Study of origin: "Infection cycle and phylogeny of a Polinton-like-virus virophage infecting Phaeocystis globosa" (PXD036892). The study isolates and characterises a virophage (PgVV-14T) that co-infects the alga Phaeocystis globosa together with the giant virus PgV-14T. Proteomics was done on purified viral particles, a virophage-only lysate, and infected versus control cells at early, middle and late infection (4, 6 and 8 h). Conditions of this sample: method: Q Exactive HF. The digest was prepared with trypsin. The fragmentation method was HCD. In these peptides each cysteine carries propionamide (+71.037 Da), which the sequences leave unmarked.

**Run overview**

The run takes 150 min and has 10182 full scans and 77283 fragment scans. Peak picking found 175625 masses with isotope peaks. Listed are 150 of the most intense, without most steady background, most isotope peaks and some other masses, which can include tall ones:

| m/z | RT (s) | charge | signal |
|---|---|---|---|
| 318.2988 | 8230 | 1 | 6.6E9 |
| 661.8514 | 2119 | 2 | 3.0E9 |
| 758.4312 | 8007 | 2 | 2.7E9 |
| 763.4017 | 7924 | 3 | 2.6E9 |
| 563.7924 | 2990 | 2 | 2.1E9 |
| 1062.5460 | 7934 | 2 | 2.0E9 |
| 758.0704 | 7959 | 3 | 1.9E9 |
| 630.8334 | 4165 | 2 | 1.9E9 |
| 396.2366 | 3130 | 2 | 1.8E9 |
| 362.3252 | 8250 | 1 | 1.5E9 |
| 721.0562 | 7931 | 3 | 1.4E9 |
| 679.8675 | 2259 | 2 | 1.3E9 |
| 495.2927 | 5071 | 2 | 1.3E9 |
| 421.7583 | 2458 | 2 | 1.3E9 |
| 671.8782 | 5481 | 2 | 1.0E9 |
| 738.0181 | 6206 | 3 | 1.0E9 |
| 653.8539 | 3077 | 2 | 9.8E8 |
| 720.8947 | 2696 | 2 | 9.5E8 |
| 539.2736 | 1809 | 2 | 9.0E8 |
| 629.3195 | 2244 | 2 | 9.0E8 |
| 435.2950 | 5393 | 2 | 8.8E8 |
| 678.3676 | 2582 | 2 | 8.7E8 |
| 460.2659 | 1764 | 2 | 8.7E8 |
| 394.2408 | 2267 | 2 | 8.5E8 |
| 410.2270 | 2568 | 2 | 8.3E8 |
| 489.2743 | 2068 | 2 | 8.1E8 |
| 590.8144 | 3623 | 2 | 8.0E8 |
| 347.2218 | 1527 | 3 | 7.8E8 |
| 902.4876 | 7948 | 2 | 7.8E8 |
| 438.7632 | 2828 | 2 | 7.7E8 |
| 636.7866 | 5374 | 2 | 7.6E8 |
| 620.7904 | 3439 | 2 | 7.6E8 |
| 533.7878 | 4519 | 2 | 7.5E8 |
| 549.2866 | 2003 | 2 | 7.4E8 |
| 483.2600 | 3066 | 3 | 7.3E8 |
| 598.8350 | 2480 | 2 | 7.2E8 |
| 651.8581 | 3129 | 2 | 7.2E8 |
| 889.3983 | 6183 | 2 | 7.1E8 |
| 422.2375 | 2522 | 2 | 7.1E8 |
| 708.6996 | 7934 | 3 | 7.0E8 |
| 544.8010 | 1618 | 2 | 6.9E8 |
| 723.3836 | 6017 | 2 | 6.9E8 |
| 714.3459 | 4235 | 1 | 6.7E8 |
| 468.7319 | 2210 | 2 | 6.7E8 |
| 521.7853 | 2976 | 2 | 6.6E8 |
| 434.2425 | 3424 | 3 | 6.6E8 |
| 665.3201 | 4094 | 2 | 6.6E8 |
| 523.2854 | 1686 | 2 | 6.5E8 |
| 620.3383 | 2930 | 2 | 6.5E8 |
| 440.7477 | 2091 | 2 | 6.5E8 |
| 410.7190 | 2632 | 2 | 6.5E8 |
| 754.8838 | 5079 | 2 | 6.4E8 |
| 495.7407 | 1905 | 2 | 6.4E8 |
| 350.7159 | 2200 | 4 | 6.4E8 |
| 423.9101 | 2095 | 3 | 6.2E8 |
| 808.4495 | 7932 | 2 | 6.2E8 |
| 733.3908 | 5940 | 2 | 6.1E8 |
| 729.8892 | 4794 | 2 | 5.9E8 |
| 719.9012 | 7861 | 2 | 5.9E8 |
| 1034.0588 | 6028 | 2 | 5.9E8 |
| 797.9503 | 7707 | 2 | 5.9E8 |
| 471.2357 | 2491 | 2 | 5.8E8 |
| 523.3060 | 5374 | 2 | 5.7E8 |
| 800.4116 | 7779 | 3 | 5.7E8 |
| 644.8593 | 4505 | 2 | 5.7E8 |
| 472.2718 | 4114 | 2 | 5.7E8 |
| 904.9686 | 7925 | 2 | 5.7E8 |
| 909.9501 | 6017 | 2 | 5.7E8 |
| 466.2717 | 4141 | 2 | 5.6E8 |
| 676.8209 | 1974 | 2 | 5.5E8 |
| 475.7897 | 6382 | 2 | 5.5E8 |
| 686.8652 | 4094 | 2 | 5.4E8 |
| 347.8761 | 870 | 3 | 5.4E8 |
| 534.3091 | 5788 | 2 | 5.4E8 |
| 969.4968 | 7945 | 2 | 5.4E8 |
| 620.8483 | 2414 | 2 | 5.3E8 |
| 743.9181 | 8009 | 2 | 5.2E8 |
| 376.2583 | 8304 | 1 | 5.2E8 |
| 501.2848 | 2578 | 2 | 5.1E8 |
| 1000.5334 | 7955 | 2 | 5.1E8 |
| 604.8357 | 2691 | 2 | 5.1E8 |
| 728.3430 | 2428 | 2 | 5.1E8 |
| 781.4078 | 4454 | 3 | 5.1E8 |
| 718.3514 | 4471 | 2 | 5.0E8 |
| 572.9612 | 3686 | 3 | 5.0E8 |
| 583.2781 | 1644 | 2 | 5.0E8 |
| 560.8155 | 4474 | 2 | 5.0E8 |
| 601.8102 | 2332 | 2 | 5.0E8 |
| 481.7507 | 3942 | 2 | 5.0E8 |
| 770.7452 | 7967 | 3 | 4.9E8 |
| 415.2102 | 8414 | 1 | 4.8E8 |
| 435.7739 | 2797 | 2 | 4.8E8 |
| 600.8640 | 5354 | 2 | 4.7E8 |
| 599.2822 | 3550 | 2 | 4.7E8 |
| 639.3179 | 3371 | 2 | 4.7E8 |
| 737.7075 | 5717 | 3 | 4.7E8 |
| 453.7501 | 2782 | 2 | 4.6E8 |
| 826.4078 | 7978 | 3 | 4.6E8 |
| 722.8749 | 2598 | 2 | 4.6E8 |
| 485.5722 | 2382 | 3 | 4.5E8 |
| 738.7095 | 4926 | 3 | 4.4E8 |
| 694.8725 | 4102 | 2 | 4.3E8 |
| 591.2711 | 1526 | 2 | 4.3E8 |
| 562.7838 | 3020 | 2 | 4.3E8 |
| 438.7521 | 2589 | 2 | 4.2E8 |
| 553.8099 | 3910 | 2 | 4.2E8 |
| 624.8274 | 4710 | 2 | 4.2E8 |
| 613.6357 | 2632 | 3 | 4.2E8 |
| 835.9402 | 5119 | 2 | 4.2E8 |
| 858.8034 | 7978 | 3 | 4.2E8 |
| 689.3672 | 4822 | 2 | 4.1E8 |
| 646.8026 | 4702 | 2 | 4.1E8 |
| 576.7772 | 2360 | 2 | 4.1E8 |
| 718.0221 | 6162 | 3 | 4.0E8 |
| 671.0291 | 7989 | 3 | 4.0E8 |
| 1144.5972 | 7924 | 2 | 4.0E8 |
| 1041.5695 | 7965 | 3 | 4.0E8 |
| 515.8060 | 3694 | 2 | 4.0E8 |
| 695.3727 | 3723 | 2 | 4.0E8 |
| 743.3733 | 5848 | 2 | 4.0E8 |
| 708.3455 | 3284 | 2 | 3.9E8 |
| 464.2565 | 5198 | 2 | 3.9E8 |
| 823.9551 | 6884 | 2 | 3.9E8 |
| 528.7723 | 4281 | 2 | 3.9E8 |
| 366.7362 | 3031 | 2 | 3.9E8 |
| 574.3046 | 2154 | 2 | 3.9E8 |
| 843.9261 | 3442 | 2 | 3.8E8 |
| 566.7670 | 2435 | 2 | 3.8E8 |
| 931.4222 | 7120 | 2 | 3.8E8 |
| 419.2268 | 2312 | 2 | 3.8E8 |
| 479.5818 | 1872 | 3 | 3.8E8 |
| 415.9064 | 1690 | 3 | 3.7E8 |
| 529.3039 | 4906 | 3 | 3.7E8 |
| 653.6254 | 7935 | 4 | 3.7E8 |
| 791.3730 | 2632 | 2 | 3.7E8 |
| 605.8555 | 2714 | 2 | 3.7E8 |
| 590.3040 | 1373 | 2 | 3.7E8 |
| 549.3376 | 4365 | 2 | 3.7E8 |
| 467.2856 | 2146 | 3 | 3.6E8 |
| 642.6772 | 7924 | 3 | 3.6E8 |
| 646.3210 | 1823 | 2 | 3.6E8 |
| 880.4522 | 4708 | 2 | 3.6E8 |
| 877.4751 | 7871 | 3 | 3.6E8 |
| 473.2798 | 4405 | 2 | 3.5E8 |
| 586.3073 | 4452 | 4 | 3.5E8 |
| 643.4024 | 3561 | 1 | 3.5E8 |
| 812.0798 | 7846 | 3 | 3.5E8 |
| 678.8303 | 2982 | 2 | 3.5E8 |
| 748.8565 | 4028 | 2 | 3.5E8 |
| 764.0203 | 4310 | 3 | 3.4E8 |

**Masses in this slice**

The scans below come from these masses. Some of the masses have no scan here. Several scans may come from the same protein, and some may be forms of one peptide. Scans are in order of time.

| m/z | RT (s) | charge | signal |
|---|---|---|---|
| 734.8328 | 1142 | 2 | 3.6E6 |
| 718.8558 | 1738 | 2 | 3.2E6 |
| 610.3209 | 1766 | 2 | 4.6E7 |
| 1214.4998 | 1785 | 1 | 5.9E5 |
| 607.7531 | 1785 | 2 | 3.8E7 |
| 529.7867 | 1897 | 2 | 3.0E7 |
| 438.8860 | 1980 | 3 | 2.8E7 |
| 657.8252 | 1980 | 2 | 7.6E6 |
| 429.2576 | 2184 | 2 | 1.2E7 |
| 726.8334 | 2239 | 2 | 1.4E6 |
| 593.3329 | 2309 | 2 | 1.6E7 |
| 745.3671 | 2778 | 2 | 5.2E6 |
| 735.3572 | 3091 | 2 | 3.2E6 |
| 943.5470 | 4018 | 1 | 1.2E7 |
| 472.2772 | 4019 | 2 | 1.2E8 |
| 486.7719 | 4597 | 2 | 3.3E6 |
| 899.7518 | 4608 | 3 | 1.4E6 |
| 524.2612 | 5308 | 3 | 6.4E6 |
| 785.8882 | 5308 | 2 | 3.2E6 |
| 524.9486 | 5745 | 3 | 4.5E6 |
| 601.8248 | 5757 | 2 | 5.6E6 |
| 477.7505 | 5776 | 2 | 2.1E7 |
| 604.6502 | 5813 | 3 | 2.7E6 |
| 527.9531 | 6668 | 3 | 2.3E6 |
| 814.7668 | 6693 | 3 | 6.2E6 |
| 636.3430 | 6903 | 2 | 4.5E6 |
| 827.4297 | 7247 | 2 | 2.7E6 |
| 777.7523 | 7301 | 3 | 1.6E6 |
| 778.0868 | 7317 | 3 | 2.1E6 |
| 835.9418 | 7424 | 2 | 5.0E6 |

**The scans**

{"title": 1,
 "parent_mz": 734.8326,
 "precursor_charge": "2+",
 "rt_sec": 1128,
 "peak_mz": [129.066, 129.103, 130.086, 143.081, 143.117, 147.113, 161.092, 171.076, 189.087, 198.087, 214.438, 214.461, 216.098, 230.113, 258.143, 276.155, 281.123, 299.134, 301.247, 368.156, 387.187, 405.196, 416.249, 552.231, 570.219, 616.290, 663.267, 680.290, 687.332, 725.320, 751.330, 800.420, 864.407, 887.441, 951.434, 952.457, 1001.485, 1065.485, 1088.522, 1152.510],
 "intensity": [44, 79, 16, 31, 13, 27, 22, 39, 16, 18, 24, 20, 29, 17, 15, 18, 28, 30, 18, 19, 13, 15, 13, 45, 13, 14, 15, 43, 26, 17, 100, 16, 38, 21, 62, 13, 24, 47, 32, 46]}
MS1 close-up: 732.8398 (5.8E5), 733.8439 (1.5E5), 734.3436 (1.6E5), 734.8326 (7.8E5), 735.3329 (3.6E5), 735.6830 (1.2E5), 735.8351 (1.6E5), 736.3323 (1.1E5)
Interpretation: GASTSNSLAQM(+15.99)EEK
Assignment confidence: 99%
Assigned peaks:
y1	147.113
y2	276.155
y3	405.196
y4	552.231
y5	680.290
y6	751.330
y7	864.407
y8	951.434
y9	1065.485
y10	1152.510
b2	129.066
b3	216.098
y1-H2O	129.103
y1-NH3	130.086
y2-H2O	258.143
y3-H2O	387.187
y5-CH4SO	616.290
y5-NH3	663.267
y6-CH4SO	687.332
y8-CH4SO	887.441
y9-CH4SO	1001.485
y10-CH4SO	1088.522
b3-H2O	198.087
b4-H2O	299.134
int(ST-CO)	161.092
int(ST-H2O)	171.076
int(ST)	189.087

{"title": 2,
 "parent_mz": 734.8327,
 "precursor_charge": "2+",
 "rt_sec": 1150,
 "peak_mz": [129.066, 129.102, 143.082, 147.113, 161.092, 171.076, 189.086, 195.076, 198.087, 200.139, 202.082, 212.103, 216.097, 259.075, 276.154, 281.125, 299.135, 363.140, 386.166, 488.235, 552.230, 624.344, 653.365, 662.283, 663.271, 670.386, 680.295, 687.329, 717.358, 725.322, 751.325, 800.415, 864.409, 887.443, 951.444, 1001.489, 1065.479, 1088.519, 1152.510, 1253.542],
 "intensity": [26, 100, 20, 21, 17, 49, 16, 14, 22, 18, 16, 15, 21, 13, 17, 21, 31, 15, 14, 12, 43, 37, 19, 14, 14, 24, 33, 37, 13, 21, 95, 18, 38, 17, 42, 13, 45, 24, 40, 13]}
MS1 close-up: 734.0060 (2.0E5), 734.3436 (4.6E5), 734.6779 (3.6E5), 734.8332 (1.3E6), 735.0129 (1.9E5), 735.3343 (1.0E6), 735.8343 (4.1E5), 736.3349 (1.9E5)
Same precursor as scan 1 and at about the same time. Shared peaks include scan 1's y2, y4, y5, y6, y7, y8, y9 and y10.
Interpretation: GASTSNSLAQM(+15.99)EEK
Assignment confidence: 99%
Assigned peaks:
y1	147.113
y2	276.154
y4	552.230
y5	680.295
y6	751.325
y7	864.409
y8	951.444
y9	1065.479
y10	1152.510
b2	129.066
b3	216.097
y1-H2O	129.102
y4-CH4SO	488.235
y5-H2O	662.283
y5-NH3	663.271
y6-CH4SO	687.329
y7-CH4SO	800.415
y8-CH4SO	887.443
y9-CH4SO	1001.489
y10-CH4SO	1088.519
b3-H2O	198.087
b4-H2O	299.135
b5-H2O	386.166
int(ST-CO)	161.092
int(ST-H2O)	171.076
int(ST)	189.086
int(SN)	202.082

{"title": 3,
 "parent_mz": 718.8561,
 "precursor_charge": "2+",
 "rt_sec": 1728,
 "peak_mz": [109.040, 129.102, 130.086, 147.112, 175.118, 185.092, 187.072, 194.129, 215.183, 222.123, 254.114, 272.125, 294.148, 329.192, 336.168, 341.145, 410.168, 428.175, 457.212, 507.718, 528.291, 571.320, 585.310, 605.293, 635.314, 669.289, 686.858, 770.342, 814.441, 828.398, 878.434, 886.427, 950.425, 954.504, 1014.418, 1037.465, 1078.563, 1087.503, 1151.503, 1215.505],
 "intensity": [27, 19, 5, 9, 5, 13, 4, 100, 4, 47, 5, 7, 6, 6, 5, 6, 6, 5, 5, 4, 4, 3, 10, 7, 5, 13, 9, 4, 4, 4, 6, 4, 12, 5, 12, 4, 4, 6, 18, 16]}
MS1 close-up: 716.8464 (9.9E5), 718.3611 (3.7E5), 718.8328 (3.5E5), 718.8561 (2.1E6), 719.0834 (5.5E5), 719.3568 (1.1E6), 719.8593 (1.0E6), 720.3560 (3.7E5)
Interpretation: (+42.01)-AASSSIDKGVNAM(+15.99)K
Assignment confidence: 99%
Assigned peaks:
y1	147.112
y2	294.148
y6	635.314
y8	878.434
y10	1078.563
b2	185.092
b3	272.125
y1-H2O	129.102
y1-NH3	130.086
y6-CH4SO	571.320
y8-CH4SO	814.441
b3-H2O	254.114
b4-H2O	341.145
b5-H2O	428.175
parent-CH4SO 2+	686.858

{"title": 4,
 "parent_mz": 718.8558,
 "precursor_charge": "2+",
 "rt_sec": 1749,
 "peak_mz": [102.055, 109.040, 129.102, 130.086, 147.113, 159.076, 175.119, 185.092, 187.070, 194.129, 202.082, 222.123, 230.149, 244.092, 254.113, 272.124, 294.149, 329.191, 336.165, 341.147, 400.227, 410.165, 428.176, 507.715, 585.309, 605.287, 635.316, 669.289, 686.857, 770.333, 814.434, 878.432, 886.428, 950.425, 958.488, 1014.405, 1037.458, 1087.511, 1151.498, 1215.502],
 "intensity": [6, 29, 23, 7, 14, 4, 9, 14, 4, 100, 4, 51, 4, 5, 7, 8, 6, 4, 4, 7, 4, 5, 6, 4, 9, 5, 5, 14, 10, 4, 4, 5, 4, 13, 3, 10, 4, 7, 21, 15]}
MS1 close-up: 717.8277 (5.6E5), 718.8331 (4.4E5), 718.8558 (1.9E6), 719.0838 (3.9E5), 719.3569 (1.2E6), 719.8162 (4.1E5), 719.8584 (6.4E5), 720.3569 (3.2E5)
The same precursor as scan 3 and at about the same time. Shared peaks include scan 3's b2, b3, y1, y2, y6 and y8.
Interpretation: (+42.01)-AASSSIDKGVNAM(+15.99)K
Assignment confidence: 99%
Assigned peaks:
y1	147.113
y2	294.149
y6	635.316
y8	878.432
b2	185.092
b3	272.124
b10	958.488
y1-H2O	129.102
y1-NH3	130.086
y2-CH4SO	230.149
b3-H2O	254.113
b4-H2O	341.147
b5-H2O	428.176
parent-CH4SO 2+	686.857

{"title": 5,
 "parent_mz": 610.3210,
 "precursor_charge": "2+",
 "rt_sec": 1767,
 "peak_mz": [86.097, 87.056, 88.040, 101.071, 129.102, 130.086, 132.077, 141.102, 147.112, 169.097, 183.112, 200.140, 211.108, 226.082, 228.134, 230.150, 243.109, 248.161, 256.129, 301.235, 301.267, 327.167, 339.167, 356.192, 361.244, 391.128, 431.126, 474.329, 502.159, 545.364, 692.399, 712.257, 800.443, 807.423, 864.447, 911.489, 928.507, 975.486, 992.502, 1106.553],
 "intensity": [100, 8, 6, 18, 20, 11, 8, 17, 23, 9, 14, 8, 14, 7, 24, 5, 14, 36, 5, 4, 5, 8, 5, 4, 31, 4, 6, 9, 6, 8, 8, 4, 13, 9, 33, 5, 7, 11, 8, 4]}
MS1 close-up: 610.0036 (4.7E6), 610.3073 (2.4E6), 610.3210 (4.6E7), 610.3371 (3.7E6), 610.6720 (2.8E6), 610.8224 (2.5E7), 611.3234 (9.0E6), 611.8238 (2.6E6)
Interpretation: none found

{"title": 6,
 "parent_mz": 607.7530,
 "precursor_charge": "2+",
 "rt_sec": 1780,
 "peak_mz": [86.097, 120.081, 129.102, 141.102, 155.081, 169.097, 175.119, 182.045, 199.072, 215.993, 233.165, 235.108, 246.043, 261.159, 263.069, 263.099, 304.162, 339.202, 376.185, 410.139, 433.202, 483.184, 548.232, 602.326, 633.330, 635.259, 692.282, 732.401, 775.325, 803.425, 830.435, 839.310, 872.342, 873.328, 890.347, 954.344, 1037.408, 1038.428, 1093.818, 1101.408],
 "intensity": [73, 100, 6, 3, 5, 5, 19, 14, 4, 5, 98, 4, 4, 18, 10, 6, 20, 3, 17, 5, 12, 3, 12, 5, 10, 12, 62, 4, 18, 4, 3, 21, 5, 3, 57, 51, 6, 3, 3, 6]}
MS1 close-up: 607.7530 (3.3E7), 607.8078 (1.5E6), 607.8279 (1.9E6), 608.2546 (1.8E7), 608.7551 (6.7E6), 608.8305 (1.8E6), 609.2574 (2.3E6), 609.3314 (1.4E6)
Interpretation: LFDM(+15.99)GSDEER
Assignment confidence: 99%
Assigned peaks:
y1	175.119
y2	304.162
y3	433.202
y4	548.232
y5	635.259
y6	692.282
y7	839.310
y8	954.344
y9	1101.408
b2	261.159
b3	376.185
y8-CH4SO	890.347
y9-CH4SO	1037.408
a2	233.165
int(FD-CO)	235.108
int(DM(+15.99))	263.069
int(FD)	263.099
int(FDM(+15.99))	410.139
L/I immonium	86.097
F immonium	120.081

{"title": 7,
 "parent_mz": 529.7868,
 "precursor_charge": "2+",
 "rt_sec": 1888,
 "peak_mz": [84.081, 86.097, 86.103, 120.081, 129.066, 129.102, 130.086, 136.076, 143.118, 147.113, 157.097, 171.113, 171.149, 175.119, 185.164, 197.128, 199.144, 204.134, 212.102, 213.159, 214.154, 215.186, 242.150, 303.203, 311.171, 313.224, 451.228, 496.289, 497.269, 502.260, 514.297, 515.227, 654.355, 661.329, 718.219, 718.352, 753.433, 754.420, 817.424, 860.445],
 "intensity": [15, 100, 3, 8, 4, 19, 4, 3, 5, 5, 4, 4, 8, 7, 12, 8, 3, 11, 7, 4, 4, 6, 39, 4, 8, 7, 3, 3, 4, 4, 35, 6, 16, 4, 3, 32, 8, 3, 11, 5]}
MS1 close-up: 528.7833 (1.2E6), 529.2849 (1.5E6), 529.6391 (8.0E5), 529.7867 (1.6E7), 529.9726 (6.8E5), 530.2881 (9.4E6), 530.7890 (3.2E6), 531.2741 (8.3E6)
Interpretation: AGLVGM(+15.99)PNVGK
Assignment confidence: 99%
Assigned peaks:
y1	147.113
y2	204.134
y3	303.203
y5	514.297
y6	661.329
y7	718.352
y8	817.424
b2	129.066
b3	242.150
y1-H2O	129.102
y1-NH3	130.086
y5-NH3	497.269
y7-CH4SO	654.355
a3	214.154
int(GL-CO)	143.118
int(VG)	157.097
int(GL)	171.113
int(LV-CO)	185.164
int(PN)	212.102
int(LV)	213.159
int(PNV)	311.171
K-NH3 immonium	84.081
L/I immonium	86.097

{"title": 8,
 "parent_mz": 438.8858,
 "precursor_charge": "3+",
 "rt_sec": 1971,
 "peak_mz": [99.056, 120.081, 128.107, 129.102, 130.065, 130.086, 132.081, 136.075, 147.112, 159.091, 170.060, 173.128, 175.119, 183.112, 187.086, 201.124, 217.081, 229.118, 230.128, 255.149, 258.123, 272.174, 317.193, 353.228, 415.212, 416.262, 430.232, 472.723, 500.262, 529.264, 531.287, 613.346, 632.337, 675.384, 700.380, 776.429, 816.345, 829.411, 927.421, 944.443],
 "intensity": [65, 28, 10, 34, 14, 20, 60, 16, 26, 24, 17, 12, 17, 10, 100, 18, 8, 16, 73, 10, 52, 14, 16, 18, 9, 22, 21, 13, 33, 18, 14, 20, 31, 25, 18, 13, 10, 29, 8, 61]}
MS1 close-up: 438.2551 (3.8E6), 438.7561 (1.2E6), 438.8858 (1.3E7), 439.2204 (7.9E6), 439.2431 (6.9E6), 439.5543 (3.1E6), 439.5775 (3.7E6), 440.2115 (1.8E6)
Interpretation: AWIDENRPGEK
Assignment confidence: 99%
Assigned peaks:
y1	147.112
y4	430.232
y6	700.380
y7	829.411
y7 2+	415.212
y8	944.443
y8 2+	472.723
y9 2+	529.264
b2	258.123
y1-H2O	129.102
y1-NH3	130.086
y8-NH3	927.421
a2	230.128
W immonium	159.091

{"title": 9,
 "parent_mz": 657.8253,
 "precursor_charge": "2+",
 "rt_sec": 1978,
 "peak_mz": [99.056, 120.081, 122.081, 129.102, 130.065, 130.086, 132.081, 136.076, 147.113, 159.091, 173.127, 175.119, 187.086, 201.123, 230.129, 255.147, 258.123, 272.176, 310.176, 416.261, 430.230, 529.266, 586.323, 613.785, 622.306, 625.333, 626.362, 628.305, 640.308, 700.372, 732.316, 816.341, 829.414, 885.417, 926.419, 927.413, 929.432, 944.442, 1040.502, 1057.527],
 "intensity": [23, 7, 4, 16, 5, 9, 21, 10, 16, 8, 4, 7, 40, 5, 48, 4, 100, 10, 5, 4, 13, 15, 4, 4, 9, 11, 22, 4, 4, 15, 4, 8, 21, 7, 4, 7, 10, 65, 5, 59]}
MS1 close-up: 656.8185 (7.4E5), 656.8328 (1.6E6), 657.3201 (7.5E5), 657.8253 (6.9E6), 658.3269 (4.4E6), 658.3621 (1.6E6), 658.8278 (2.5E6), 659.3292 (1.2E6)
The same neutral mass as scan 8, in a different charge state and at about the same time. Recurring here: scan 8's b2, y1, y4, y6, y7, y8 and y9 2+.
Interpretation: AWIDENRPGEK
Assignment confidence: 99%
Assigned peaks:
y1	147.113
y4	430.230
y6	700.372
y7	829.414
y8	944.442
y9	1057.527
y9 2+	529.266
y10 2+	622.306
b2	258.123
b7	885.417
y1-H2O	129.102
y1-NH3	130.086
y8-NH3	927.413
y9-NH3	1040.502
a2	230.129
W immonium	159.091

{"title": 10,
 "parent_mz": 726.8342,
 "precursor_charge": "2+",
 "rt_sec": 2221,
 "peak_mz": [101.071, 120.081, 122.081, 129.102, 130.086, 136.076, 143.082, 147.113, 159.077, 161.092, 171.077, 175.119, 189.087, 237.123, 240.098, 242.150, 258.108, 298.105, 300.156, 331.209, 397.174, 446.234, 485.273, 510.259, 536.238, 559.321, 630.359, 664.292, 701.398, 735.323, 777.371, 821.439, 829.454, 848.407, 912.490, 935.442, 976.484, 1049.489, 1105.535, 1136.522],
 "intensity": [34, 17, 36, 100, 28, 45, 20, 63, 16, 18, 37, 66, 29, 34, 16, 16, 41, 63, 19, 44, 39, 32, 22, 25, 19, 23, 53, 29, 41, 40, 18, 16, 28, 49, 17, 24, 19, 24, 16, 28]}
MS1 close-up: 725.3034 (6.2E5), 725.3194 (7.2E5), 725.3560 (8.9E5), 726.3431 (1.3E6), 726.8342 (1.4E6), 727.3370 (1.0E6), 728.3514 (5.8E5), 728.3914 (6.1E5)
Against scan 1, this peptide measures about 16.00 Da lighter. Shared peaks include scan 1's y1. Moved by the same mass: scan 1's y4 to 536.238, y5 to 664.292, y6 to 735.323, y7 to 848.407, y8 to 935.442.
Interpretation: GASTSNSLAQMEEK
Assignment confidence: 99%
Assigned peaks:
y1	147.113
y4	536.238
y5	664.292
y6	735.323
y7	848.407
y8	935.442
y9	1049.489
y10	1136.522
y1-H2O	129.102
y1-NH3	130.086
a2	101.071

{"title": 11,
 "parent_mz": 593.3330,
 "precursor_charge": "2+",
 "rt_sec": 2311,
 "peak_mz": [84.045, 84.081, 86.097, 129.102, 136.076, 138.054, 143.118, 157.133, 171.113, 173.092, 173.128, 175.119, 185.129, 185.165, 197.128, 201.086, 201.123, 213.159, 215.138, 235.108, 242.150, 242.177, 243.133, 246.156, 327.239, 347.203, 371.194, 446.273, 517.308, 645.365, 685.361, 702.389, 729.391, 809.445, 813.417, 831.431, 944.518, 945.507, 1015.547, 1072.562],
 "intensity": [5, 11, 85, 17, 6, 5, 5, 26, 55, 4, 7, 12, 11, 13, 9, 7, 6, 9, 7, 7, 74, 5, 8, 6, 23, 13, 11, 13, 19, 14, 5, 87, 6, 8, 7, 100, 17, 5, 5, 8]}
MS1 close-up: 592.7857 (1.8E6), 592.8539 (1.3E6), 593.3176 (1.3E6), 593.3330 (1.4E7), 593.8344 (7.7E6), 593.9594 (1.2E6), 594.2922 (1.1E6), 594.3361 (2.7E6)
Interpretation: LGAIEGQAVTAR
Assignment confidence: 99%
Assigned peaks:
y1	175.119
y2	246.156
y3	347.203
y4	446.273
y5	517.308
y6	645.365
y7	702.389
y8	831.431
y9	944.518
y10	1015.547
b2	171.113
b3	242.150
y7-NH3	685.361
y8-H2O	813.417
a2	143.118
int(AI-CO)	157.133
int(TA)	173.092
int(VT-CO)	173.128
int(AI)	185.129
int(VT)	201.123
int(IE-CO)	215.138
int(IE)	243.133
int(GAIE)	371.194
E-H2O immonium	84.045
L/I immonium	86.097

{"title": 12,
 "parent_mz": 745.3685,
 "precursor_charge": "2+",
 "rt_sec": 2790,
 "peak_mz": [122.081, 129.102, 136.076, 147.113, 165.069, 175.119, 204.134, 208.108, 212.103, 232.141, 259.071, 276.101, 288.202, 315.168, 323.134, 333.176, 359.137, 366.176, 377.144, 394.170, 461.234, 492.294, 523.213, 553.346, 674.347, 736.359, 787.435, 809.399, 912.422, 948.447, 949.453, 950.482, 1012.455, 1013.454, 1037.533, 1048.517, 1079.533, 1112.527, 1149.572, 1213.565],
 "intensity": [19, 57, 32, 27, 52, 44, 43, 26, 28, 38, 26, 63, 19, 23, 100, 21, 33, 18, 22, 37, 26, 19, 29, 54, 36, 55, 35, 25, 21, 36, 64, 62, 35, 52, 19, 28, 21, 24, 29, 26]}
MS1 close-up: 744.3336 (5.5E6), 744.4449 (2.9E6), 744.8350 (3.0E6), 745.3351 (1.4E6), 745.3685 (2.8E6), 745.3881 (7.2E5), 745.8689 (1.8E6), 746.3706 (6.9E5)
Interpretation: QPNAEYLNVQEGK
Assignment confidence: 99%
Assigned peaks:
y1	147.113
y2	204.134
y3	333.176
y4	461.234
y6	674.347
y7	787.435
y8	950.482
y9	1079.533
y1-H2O	129.102
y3-H2O	315.168
b2-H2O	208.108
b3-NH3	323.134
b4-NH3	394.170
b5-NH3	523.213
b8-H2O	912.422
parent-H2O 2+	736.359
int(PN)	212.103
Y immonium	136.076

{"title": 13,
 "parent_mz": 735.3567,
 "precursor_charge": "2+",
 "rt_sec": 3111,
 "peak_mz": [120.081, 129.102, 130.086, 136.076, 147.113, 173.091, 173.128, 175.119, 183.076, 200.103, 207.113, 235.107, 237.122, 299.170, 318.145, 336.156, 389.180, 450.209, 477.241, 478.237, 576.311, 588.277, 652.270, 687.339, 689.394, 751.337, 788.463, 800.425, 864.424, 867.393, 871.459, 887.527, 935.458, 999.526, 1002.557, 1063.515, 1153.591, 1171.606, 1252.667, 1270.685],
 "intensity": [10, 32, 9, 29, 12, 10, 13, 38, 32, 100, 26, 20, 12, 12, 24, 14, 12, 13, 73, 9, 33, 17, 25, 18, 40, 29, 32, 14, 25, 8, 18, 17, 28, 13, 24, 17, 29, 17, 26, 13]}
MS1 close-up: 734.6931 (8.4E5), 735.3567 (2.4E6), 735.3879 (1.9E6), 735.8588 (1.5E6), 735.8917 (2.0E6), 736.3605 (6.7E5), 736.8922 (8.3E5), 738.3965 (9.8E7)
Interpretation: AYTAQAIVSM(+15.99)QDR
Assignment confidence: 99%
Assigned peaks:
y1	175.119
y5	652.270
y6	751.337
y7	864.424
y8	935.458
y9	1063.515
b2	235.107
b3	336.156
y6-CH4SO	687.339
y8-CH4SO	871.459
y11-CH4SO	1171.606
b3-H2O	318.145
b4-H2O	389.180
b6-H2O	588.277
b8-H2O	800.425
a2	207.113
Y immonium	136.076

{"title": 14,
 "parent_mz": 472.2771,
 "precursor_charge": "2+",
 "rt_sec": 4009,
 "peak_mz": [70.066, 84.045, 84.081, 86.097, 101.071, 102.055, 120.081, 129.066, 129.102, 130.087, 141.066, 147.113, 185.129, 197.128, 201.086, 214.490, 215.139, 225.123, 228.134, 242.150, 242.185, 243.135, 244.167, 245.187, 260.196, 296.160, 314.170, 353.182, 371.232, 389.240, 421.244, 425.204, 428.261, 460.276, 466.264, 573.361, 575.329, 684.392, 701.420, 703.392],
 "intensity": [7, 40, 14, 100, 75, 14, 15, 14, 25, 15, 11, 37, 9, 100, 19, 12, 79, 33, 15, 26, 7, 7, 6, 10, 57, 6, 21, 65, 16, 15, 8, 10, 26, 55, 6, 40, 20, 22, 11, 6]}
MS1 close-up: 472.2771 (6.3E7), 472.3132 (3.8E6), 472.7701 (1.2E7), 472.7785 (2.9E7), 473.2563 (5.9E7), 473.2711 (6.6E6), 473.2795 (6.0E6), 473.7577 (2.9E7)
Interpretation: ELQALELK
Assignment confidence: 85%
Assigned peaks:
y1	147.113
y2	260.196
y3	389.240
y5	573.361
y6	701.420
b2	243.135
y1-H2O	129.102
y1-NH3	130.087
y2-H2O	242.185
y3-H2O	371.232
y6-NH3	684.392
b2-H2O	225.123
b3-H2O	353.182
b4-NH3	425.204
a1	102.055
a2	215.139
int(AL)	185.129
int(LQ)	242.150
int(ALE-H2O)	296.160
int(ALE)	314.170
E-H2O immonium	84.045
K-NH3 immonium	84.081
L/I immonium	86.097
Q immonium	101.071

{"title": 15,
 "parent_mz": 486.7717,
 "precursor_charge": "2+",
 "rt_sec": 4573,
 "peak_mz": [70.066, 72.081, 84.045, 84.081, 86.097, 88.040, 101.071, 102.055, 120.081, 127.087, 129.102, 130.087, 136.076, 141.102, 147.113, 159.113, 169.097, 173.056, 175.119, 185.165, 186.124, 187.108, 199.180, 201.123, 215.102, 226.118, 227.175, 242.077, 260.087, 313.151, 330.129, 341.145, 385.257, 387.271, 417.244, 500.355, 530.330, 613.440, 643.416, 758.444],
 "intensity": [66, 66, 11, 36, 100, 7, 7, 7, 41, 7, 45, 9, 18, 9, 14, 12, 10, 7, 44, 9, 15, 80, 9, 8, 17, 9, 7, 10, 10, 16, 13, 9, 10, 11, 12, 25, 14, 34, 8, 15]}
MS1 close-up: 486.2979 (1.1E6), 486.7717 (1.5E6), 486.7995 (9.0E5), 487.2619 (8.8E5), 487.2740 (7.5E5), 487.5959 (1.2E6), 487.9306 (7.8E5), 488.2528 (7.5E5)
Interpretation: DVDLLIER
Assignment confidence: 99%
Assigned peaks:
y1	175.119
y3	417.244
y4	530.330
y5	643.416
y6	758.444
b2	215.102
b3	330.129
a1	88.040
a2	187.108
int(LL-CO)	199.180
int(LL)	227.175
V immonium	72.081
E-H2O immonium	84.045
L/I immonium	86.097
E immonium	102.055

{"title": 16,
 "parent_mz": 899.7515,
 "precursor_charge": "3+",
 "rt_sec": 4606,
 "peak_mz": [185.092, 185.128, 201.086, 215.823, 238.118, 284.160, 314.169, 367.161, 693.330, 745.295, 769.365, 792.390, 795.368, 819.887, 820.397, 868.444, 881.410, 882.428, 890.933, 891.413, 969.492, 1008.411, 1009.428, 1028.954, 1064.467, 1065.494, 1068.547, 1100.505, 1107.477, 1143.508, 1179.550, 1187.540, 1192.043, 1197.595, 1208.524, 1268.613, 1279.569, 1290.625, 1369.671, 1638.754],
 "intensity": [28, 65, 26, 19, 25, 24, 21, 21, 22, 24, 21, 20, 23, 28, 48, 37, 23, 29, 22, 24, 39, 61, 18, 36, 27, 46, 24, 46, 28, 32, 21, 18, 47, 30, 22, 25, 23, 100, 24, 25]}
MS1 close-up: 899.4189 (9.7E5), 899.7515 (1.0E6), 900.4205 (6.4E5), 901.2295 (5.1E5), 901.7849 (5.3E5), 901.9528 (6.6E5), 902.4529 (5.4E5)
Interpretation: IAEPSAASSDDPNHPSQWIFQNER with an M+1 precursor
Assignment confidence: 90%
Assigned peaks:
y5	693.330
y17 2+	1028.954
y18 2+	1064.467
y20 2+	1143.508
y21 2+	1192.043
b2	185.128
b3	314.169
y12-H2O 2+	769.365

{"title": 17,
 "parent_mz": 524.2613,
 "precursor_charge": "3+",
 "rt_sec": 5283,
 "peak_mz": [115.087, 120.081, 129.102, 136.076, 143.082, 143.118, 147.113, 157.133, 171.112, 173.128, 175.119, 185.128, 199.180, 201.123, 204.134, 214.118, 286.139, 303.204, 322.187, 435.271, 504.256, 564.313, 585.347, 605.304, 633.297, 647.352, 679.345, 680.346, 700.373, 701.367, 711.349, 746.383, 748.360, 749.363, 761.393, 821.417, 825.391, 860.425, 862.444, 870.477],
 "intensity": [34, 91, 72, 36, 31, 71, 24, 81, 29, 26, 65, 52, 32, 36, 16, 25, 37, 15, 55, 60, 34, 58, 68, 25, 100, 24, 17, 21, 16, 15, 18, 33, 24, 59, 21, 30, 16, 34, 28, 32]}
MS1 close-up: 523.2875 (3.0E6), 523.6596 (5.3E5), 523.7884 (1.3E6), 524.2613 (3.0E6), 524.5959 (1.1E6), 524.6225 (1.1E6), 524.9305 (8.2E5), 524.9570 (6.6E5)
Interpretation: ARFEELNM(+15.99)ELFR
Assignment confidence: 99%
Assigned peaks:
y1	175.119
y2	322.187
y3	435.271
y4	564.313
y5	711.349
y6	825.391
b4	504.256
b5	633.297
b6	746.383
b7	860.425
y5-CH4SO	647.352
y6-CH4SO	761.393
a5	605.304
F immonium	120.081

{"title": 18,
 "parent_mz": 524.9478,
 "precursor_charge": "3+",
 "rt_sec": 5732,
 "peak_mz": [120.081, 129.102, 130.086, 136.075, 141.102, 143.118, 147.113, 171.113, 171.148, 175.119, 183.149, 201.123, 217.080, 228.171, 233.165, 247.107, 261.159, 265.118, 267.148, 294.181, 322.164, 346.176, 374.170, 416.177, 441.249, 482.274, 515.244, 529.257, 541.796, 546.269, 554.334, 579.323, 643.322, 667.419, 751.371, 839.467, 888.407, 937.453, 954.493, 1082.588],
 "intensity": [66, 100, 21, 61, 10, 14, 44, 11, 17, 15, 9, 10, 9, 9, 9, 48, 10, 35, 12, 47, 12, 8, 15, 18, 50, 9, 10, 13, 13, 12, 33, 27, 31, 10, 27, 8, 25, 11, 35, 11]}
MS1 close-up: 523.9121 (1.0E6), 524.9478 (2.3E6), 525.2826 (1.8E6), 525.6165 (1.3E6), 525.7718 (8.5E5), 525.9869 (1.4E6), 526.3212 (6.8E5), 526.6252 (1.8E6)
Interpretation: EYVVKDGDIIFFK
Assignment confidence: 99%
Assigned peaks:
y1	147.113
y2	294.181
y3	441.249
y4	554.334
y5	667.419
y7	839.467
y8	954.493
y9	1082.588
y9 2+	541.796
y1-H2O	129.102
y1-NH3	130.086
b3-H2O	374.170
b8-H2O	888.407
a2	265.118
int(VK)	228.171
int(IF-CO)	233.165
int(IF)	261.159
int(KDGD)	416.177
F immonium	120.081
Y immonium	136.075

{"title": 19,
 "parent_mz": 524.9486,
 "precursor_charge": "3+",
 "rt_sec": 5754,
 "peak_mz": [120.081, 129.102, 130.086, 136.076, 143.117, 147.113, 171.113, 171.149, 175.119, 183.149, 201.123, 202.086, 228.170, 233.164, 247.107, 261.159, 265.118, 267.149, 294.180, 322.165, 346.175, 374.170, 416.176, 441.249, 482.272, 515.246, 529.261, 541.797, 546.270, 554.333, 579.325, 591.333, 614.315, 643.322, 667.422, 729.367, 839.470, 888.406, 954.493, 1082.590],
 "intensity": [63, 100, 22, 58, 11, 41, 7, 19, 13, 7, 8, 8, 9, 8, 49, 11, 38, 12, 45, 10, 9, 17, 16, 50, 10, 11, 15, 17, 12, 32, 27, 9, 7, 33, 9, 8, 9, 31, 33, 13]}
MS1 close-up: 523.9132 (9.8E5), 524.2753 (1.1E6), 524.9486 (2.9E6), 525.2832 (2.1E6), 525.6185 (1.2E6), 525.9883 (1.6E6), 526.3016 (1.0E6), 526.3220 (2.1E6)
Same precursor as scan 18 and at about the same time. Shared peaks include that scan's y2, y3, y4, y5, y7, y8, y9 and y9 2+.
Interpretation: EYVVKDGDIIFFK
Assignment confidence: 99%
Assigned peaks:
y1	147.113
y2	294.180
y3	441.249
y4	554.333
y5	667.422
y7	839.470
y8	954.493
y9	1082.590
y9 2+	541.797
y10 2+	591.333
y1-H2O	129.102
y1-NH3	130.086
b3-H2O	374.170
b8-H2O	888.406
a2	265.118
int(VK)	228.170
int(IF-CO)	233.164
int(IF)	261.159
int(KDGD)	416.176
F immonium	120.081
Y immonium	136.076

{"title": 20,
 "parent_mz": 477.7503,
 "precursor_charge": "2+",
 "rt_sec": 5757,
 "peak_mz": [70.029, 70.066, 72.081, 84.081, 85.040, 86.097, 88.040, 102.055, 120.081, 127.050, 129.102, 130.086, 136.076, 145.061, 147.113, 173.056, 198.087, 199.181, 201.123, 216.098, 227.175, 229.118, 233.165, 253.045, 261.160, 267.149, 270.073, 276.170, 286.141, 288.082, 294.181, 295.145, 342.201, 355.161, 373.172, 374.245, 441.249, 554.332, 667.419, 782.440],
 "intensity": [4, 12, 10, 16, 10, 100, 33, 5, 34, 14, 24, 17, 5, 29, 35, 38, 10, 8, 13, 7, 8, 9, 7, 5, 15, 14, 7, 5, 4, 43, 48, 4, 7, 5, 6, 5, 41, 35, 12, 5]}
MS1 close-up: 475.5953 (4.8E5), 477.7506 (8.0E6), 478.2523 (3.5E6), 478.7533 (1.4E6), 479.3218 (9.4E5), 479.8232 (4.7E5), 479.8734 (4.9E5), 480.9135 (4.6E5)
Compared with scan 18, the neutral mass is about 618.34 Da lighter. Shared peaks include that scan's y1, y2, y3, y4 and y5.
Interpretation: DGDIIFFK
Assignment confidence: 99%
Assigned peaks:
y1	147.113
y2	294.181
y3	441.249
y4	554.332
y5	667.419
y6	782.440
b2	173.056
b3	288.082
y1-H2O	129.102
y1-NH3	130.086
y2-H2O	276.170
b3-H2O	270.073
a1	88.040
a2	145.061
int(II-CO)	199.181
int(DI-CO)	201.123
int(II)	227.175
int(DI)	229.118
int(IF-CO)	233.165
int(IF)	261.160
int(FF-CO)	267.149
int(GDI)	286.141
int(FF)	295.145
int(DII)	342.201
int(IIF)	374.245
K-NH3 immonium	84.081
L/I immonium	86.097
F immonium	120.081

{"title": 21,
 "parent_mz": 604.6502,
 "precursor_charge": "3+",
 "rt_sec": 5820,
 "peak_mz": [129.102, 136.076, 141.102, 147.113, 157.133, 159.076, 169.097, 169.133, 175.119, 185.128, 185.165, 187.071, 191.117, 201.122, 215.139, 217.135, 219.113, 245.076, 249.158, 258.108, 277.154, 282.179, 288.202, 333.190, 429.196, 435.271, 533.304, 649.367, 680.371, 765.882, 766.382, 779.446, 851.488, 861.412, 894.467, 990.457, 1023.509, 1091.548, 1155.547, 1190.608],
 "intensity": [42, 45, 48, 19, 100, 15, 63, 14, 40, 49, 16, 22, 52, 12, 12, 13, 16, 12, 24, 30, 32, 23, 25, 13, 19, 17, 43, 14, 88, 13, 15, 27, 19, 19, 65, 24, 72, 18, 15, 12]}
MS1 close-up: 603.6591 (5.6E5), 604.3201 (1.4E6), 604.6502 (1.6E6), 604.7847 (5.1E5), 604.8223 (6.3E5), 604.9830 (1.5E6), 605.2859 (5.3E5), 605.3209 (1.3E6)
Interpretation: PALYLVNM(+15.99)SEKDFIR
Assignment confidence: 99%
Assigned peaks:
y1	175.119
y2	288.202
y3	435.271
y7	894.467
y9	1155.547
y12 2+	765.882
b2	169.097
b3	282.179
y9-CH4SO	1091.548
y10-CH4SO	1190.608
a2	141.102
Y immonium	136.076
y12 2+ iso1	766.382

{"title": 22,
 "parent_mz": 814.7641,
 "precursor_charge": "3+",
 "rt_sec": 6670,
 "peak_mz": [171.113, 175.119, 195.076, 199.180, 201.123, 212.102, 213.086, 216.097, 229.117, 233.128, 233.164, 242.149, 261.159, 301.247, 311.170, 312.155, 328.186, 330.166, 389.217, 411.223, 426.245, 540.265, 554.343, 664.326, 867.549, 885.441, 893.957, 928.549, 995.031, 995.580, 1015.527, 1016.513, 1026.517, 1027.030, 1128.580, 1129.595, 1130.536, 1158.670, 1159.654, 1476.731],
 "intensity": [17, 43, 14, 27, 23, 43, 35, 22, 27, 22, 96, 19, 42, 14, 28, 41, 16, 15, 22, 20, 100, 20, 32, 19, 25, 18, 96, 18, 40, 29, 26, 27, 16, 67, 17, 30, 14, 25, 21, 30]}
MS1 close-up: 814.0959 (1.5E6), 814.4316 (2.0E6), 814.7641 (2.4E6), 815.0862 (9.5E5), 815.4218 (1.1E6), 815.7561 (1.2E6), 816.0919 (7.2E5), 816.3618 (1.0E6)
Interpretation: FLQPYGSQTM(+15.99)LYQSLIKPGPR with an M+2 precursor
Assignment confidence: 85%
Assigned peaks:
y1	175.119
y4	426.245
y5	554.343
y8	867.549
y10	1158.670
y18 2+	1026.517
b2	261.159
b3	389.217
a2	233.164

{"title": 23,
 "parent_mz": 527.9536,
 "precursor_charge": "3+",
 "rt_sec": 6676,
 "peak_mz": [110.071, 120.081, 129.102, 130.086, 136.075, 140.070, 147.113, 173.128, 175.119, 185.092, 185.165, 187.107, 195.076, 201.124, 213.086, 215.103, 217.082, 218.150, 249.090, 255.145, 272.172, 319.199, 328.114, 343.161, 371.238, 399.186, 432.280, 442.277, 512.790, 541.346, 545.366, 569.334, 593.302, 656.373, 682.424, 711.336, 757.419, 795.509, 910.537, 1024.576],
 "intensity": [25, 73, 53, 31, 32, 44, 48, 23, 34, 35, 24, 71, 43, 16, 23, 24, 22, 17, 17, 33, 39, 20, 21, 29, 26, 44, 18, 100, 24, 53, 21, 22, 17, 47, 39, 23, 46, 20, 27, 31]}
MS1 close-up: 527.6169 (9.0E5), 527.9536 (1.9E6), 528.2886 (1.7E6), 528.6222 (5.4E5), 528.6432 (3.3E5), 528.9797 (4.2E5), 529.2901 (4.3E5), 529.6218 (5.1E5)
Interpretation: ETDVINDLHLLTAK
Assignment confidence: 99%
Assigned peaks:
y1	147.113
y2	218.150
y3	319.199
y4	432.280
y5	545.366
y6	682.424
y7	795.509
y8	910.537
y9	1024.576
y9 2+	512.790
y10 2+	569.334
y1-H2O	129.102
y1-NH3	130.086
y2-NH3	201.124
b2-H2O	213.086
b3-H2O	328.114
int(IND)	343.161
H immonium	110.071

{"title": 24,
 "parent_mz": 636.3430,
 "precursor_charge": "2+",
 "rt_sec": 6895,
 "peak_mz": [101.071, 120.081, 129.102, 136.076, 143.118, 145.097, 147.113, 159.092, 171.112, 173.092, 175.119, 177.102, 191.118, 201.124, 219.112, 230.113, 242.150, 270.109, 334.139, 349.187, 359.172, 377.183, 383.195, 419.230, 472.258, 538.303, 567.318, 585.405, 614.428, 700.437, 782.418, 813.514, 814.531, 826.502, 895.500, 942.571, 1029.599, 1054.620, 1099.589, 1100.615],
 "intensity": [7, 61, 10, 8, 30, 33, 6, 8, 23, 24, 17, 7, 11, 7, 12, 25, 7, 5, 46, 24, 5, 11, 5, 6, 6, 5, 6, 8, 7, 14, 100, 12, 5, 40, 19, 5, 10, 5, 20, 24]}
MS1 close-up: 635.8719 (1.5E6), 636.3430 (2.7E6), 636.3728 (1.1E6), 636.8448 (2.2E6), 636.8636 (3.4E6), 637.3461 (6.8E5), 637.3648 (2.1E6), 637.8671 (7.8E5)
Interpretation: TAGFLPFYVTR
Assignment confidence: 99%
Assigned peaks:
y1	175.119
y4	538.303
y6	782.418
y7	895.500
y9	1099.589
b2	173.092
b3	230.113
b4	377.183
b4-H2O	359.172
b5-H2O	472.258
a2	145.097
a4	349.187
int(VT)	201.124
F immonium	120.081
Y immonium	136.076

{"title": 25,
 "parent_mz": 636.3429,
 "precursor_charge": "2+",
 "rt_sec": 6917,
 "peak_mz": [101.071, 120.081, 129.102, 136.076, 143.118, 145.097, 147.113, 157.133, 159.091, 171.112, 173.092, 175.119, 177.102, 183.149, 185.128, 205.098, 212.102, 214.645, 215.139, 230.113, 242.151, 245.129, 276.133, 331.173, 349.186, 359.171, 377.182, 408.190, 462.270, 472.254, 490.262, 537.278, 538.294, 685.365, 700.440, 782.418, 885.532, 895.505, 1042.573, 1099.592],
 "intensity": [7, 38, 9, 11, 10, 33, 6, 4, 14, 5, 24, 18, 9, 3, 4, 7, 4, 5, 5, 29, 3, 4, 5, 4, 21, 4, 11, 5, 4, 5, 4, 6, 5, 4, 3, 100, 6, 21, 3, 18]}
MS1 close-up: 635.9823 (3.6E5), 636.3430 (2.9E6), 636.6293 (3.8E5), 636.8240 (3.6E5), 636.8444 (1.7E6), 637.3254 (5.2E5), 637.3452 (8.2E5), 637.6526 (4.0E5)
Same precursor as scan 24 and at about the same time. The peaks in common include scan 24's b2, b3, b4, y1, y4, y6, y7 and y9.
Interpretation: TAGFLPFYVTR
Assignment confidence: 99%
Assigned peaks:
y1	175.119
y4	538.294
y5	685.365
y6	782.418
y7	895.505
y8	1042.573
y9	1099.592
b2	173.092
b3	230.113
b4	377.182
b5	490.262
b3-H2O	212.102
b4-H2O	359.171
b5-H2O	472.254
a2	145.097
a4	349.186
a5	462.270
int(GF-CO)	177.102
int(GF)	205.098
int(PF)	245.129
int(AGF)	276.133
int(PFY)	408.190
F immonium	120.081
Y immonium	136.076

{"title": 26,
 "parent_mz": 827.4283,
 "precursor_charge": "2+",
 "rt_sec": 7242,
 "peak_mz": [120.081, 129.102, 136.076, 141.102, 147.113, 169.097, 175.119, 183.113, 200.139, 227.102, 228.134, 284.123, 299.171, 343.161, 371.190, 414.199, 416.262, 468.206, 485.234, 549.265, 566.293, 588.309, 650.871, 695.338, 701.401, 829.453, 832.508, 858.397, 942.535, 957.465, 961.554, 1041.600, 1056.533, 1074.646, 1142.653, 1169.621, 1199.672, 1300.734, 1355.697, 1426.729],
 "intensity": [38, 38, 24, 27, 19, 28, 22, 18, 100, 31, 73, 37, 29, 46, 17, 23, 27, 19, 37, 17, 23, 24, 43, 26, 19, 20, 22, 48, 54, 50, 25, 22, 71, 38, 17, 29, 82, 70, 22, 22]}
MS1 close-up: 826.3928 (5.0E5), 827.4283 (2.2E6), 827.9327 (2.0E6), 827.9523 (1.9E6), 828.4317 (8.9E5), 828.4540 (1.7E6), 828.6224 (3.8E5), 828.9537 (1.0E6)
Interpretation: unknown

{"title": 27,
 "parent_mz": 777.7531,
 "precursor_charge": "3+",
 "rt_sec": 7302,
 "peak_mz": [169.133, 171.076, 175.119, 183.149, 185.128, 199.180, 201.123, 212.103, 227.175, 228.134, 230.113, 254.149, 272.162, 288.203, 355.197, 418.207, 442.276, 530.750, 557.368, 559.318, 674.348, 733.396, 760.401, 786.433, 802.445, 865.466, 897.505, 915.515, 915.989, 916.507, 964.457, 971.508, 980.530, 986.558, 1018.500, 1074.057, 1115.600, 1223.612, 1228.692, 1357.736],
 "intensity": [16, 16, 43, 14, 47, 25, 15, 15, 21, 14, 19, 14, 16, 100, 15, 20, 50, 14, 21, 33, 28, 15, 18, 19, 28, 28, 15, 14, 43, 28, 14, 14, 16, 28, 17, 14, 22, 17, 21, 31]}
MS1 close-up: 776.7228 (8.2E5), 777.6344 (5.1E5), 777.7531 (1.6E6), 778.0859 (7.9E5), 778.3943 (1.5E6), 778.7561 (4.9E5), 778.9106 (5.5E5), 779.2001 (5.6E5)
Interpretation: ALSTQTSATIELEALKDGVDLR
Assignment confidence: 99%
Assigned peaks:
y1	175.119
y2	288.203
y5	559.318
y6	674.348
y7	802.445
y8	915.515
y9	986.558
y10	1115.600
y11	1228.692
y12	1357.736
y14 2+	786.433
y16 2+	865.466
y17 2+	915.989
y20 2+	1074.057
b2	185.128
b3	272.162
y8-H2O	897.505
y18-NH3 2+	971.508
b3-H2O	254.149
b4-H2O	355.197
int(LS)	201.123
int(TQ-H2O)	212.103
int(TQ)	230.113

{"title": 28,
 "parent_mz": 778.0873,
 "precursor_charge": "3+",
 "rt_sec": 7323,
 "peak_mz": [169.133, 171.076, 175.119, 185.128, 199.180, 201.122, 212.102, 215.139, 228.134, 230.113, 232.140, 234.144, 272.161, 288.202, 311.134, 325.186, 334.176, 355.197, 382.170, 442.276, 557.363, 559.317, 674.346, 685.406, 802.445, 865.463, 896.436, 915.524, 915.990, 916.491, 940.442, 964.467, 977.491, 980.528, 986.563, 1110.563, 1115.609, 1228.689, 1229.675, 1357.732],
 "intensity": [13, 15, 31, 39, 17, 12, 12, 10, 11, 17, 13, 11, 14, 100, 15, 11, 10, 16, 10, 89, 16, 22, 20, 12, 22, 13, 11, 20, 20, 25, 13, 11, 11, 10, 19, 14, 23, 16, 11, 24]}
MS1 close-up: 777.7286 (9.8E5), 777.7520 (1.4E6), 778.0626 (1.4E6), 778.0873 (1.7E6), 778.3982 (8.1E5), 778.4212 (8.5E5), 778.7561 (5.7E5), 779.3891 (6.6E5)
Interpretation: ALSTQTSATIELEALKDGVDLR with an M+1 precursor
Assignment confidence: 99%
Assigned peaks:
y1	175.119
y2	288.202
y5	559.317
y6	674.346
y7	802.445
y8	915.524
y9	986.563
y10	1115.609
y11	1228.689
y12	1357.732
y16 2+	865.463
y17 2+	915.990
b2	185.128
b3	272.161
b4-H2O	355.197
int(LS)	201.122
int(TQ-H2O)	212.102
int(TI)	215.139
int(TQ)	230.113
y17 2+ iso1	916.491

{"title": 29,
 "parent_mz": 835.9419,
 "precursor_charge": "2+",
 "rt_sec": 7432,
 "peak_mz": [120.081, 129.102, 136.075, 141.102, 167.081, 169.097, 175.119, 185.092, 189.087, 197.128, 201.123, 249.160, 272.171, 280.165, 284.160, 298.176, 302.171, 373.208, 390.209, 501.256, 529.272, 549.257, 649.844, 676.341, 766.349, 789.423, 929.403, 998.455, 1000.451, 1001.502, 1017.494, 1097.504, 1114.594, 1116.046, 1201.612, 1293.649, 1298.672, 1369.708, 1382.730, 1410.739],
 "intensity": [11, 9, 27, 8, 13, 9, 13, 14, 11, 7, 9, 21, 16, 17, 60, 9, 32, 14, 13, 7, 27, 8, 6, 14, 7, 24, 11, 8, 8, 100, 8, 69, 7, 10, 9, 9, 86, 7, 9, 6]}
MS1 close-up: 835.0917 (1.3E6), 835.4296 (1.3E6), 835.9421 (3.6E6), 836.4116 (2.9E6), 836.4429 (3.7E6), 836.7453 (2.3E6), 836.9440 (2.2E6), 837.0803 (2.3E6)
Interpretation: unknown

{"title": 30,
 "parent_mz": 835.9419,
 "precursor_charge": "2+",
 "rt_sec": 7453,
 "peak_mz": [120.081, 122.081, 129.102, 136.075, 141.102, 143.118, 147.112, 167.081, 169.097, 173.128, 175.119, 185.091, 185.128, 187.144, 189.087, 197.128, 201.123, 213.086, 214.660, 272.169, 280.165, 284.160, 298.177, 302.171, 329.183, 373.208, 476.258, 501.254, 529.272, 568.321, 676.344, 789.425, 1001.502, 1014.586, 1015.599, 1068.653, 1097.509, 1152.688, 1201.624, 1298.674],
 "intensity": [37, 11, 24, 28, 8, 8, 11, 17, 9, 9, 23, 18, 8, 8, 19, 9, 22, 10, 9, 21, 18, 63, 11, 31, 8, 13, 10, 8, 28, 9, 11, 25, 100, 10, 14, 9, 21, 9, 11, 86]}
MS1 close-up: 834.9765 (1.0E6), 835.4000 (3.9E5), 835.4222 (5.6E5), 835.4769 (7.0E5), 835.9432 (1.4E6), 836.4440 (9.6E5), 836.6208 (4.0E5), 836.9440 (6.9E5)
Interpretation: none found

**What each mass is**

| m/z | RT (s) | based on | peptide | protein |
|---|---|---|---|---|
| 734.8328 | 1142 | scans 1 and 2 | GASTSNSLAQM(+15.99)EEK | Uncharacterized protein (A0A7S0HQF5) |
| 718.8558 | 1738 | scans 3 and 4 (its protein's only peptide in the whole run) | (+42.01)-AASSSIDKGVNAM(+15.99)K | Protein kinase domain-containing protein (A0A7S0EVW3) (rests on one peptide) |
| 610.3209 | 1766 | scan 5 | unknown | - |
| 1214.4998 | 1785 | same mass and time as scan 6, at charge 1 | LFDM(+15.99)GSDEER | Obg-like ATPase 1 (A0A7S0HH91) |
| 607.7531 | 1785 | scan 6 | LFDM(+15.99)GSDEER | Obg-like ATPase 1 (A0A7S0HH91) |
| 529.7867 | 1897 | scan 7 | AGLVGM(+15.99)PNVGK | Obg-like ATPase 1 (A0A7S0HH91) |
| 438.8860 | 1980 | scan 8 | AWIDENRPGEK | Obg-like ATPase 1 (A0A7S0HH91) |
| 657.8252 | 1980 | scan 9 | AWIDENRPGEK | Obg-like ATPase 1 (A0A7S0HH91) |
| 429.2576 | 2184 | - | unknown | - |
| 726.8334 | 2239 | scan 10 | GASTSNSLAQMEEK | Uncharacterized protein (A0A7S0HQF5) |
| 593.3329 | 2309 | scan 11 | LGAIEGQAVTAR | ABC transporter domain-containing protein (A0A7S0F1X2) |
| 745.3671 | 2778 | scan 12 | QPNAEYLNVQEGK | Methyltransferase domain-containing protein (A0A7S0I5W0) |
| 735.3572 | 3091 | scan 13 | AYTAQAIVSM(+15.99)QDR | Uncharacterized protein (A0A7S0HQF5) |
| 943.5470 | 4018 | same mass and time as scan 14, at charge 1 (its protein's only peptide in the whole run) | ELQALELK | SMC hinge domain-containing protein (A0A7S0EF45) (rests on one peptide) |
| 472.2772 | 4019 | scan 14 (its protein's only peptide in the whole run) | ELQALELK | SMC hinge domain-containing protein (A0A7S0EF45) (rests on one peptide) |
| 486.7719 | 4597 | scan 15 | DVDLLIER | ABC transporter domain-containing protein (A0A7S0F1X2) |
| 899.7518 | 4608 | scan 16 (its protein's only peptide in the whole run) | IAEPSAASSDDPNHPSQWIFQNER with an M+1 precursor | Protein kinase domain-containing protein (A0A7S0EVW3) (rests on one peptide) |
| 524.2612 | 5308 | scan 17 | ARFEELNM(+15.99)ELFR | Heat shock protein 70 (A0A7S0EGR7) |
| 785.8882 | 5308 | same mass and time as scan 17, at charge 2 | ARFEELNM(+15.99)ELFR | Heat shock protein 70 (A0A7S0EGR7) |
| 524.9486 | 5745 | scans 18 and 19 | EYVVKDGDIIFFK | Obg-like ATPase 1 (A0A7S0HH91) |
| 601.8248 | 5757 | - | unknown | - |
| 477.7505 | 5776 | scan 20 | DGDIIFFK | Obg-like ATPase 1 (A0A7S0HH91) |
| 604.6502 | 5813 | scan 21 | PALYLVNM(+15.99)SEKDFIR | Obg-like ATPase 1 (A0A7S0HH91) |
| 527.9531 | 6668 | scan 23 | ETDVINDLHLLTAK | Obg-like ATPase 1 (A0A7S0HH91) |
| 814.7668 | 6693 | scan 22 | FLQPYGSQTM(+15.99)LYQSLIKPGPR with an M+2 precursor | Uncharacterized protein (A0A7S0HQF5) |
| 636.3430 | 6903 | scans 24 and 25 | TAGFLPFYVTR | Methyltransferase domain-containing protein (A0A7S0I5W0) |
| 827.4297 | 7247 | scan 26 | unknown | - |
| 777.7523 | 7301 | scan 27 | ALSTQTSATIELEALKDGVDLR | Heat shock protein 70 (A0A7S0EGR7) |
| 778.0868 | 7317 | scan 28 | ALSTQTSATIELEALKDGVDLR with an M+1 precursor | Heat shock protein 70 (A0A7S0EGR7) |
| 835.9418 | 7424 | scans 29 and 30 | unknown | - |

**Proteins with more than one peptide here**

- Scans 1, 2, 10, 13 and 22: 3 peptides of Uncharacterized protein (PANT1444_LOCUS11001, A0A7S0HQF5, Phaeocystis antarctica). These scans cover residues 308-328, 398-411 and 588-600 of its 611 residues.
- Scans 3, 4 and 16: 2 peptides of Protein kinase domain-containing protein (PANT1444_LOCUS13270, A0A7S0EVW3, Phaeocystis antarctica). These scans cover residues 2-39 of its 367 residues.
- Scans 6, 7, 8, 9, 18, 19, 20, 21 and 23: 7 peptides of Obg-like ATPase 1 (PANT1444_LOCUS9628, A0A7S0HH91, Phaeocystis antarctica). These scans cover residues 24-34, 213-241, 252-262, 274-283 and 385-397 of its 406 residues.
- Scans 11 and 15: 2 peptides of ABC transporter domain-containing protein (PANT1444_LOCUS16223, A0A7S0F1X2, Phaeocystis antarctica). These scans cover residues 567-578 and 637-644 of its 892 residues.
- Scans 12, 24 and 25: 2 peptides of Methyltransferase domain-containing protein (PANT1444_LOCUS21253, A0A7S0I5W0, Phaeocystis antarctica). These scans cover residues 238-261 of its 277 residues.
- Scans 17, 27 and 28: 2 peptides of Heat shock protein 70 (PANT1444_LOCUS8560, A0A7S0EGR7, Phaeocystis antarctica). These scans cover residues 82-103 and 109-120 of its 158 residues.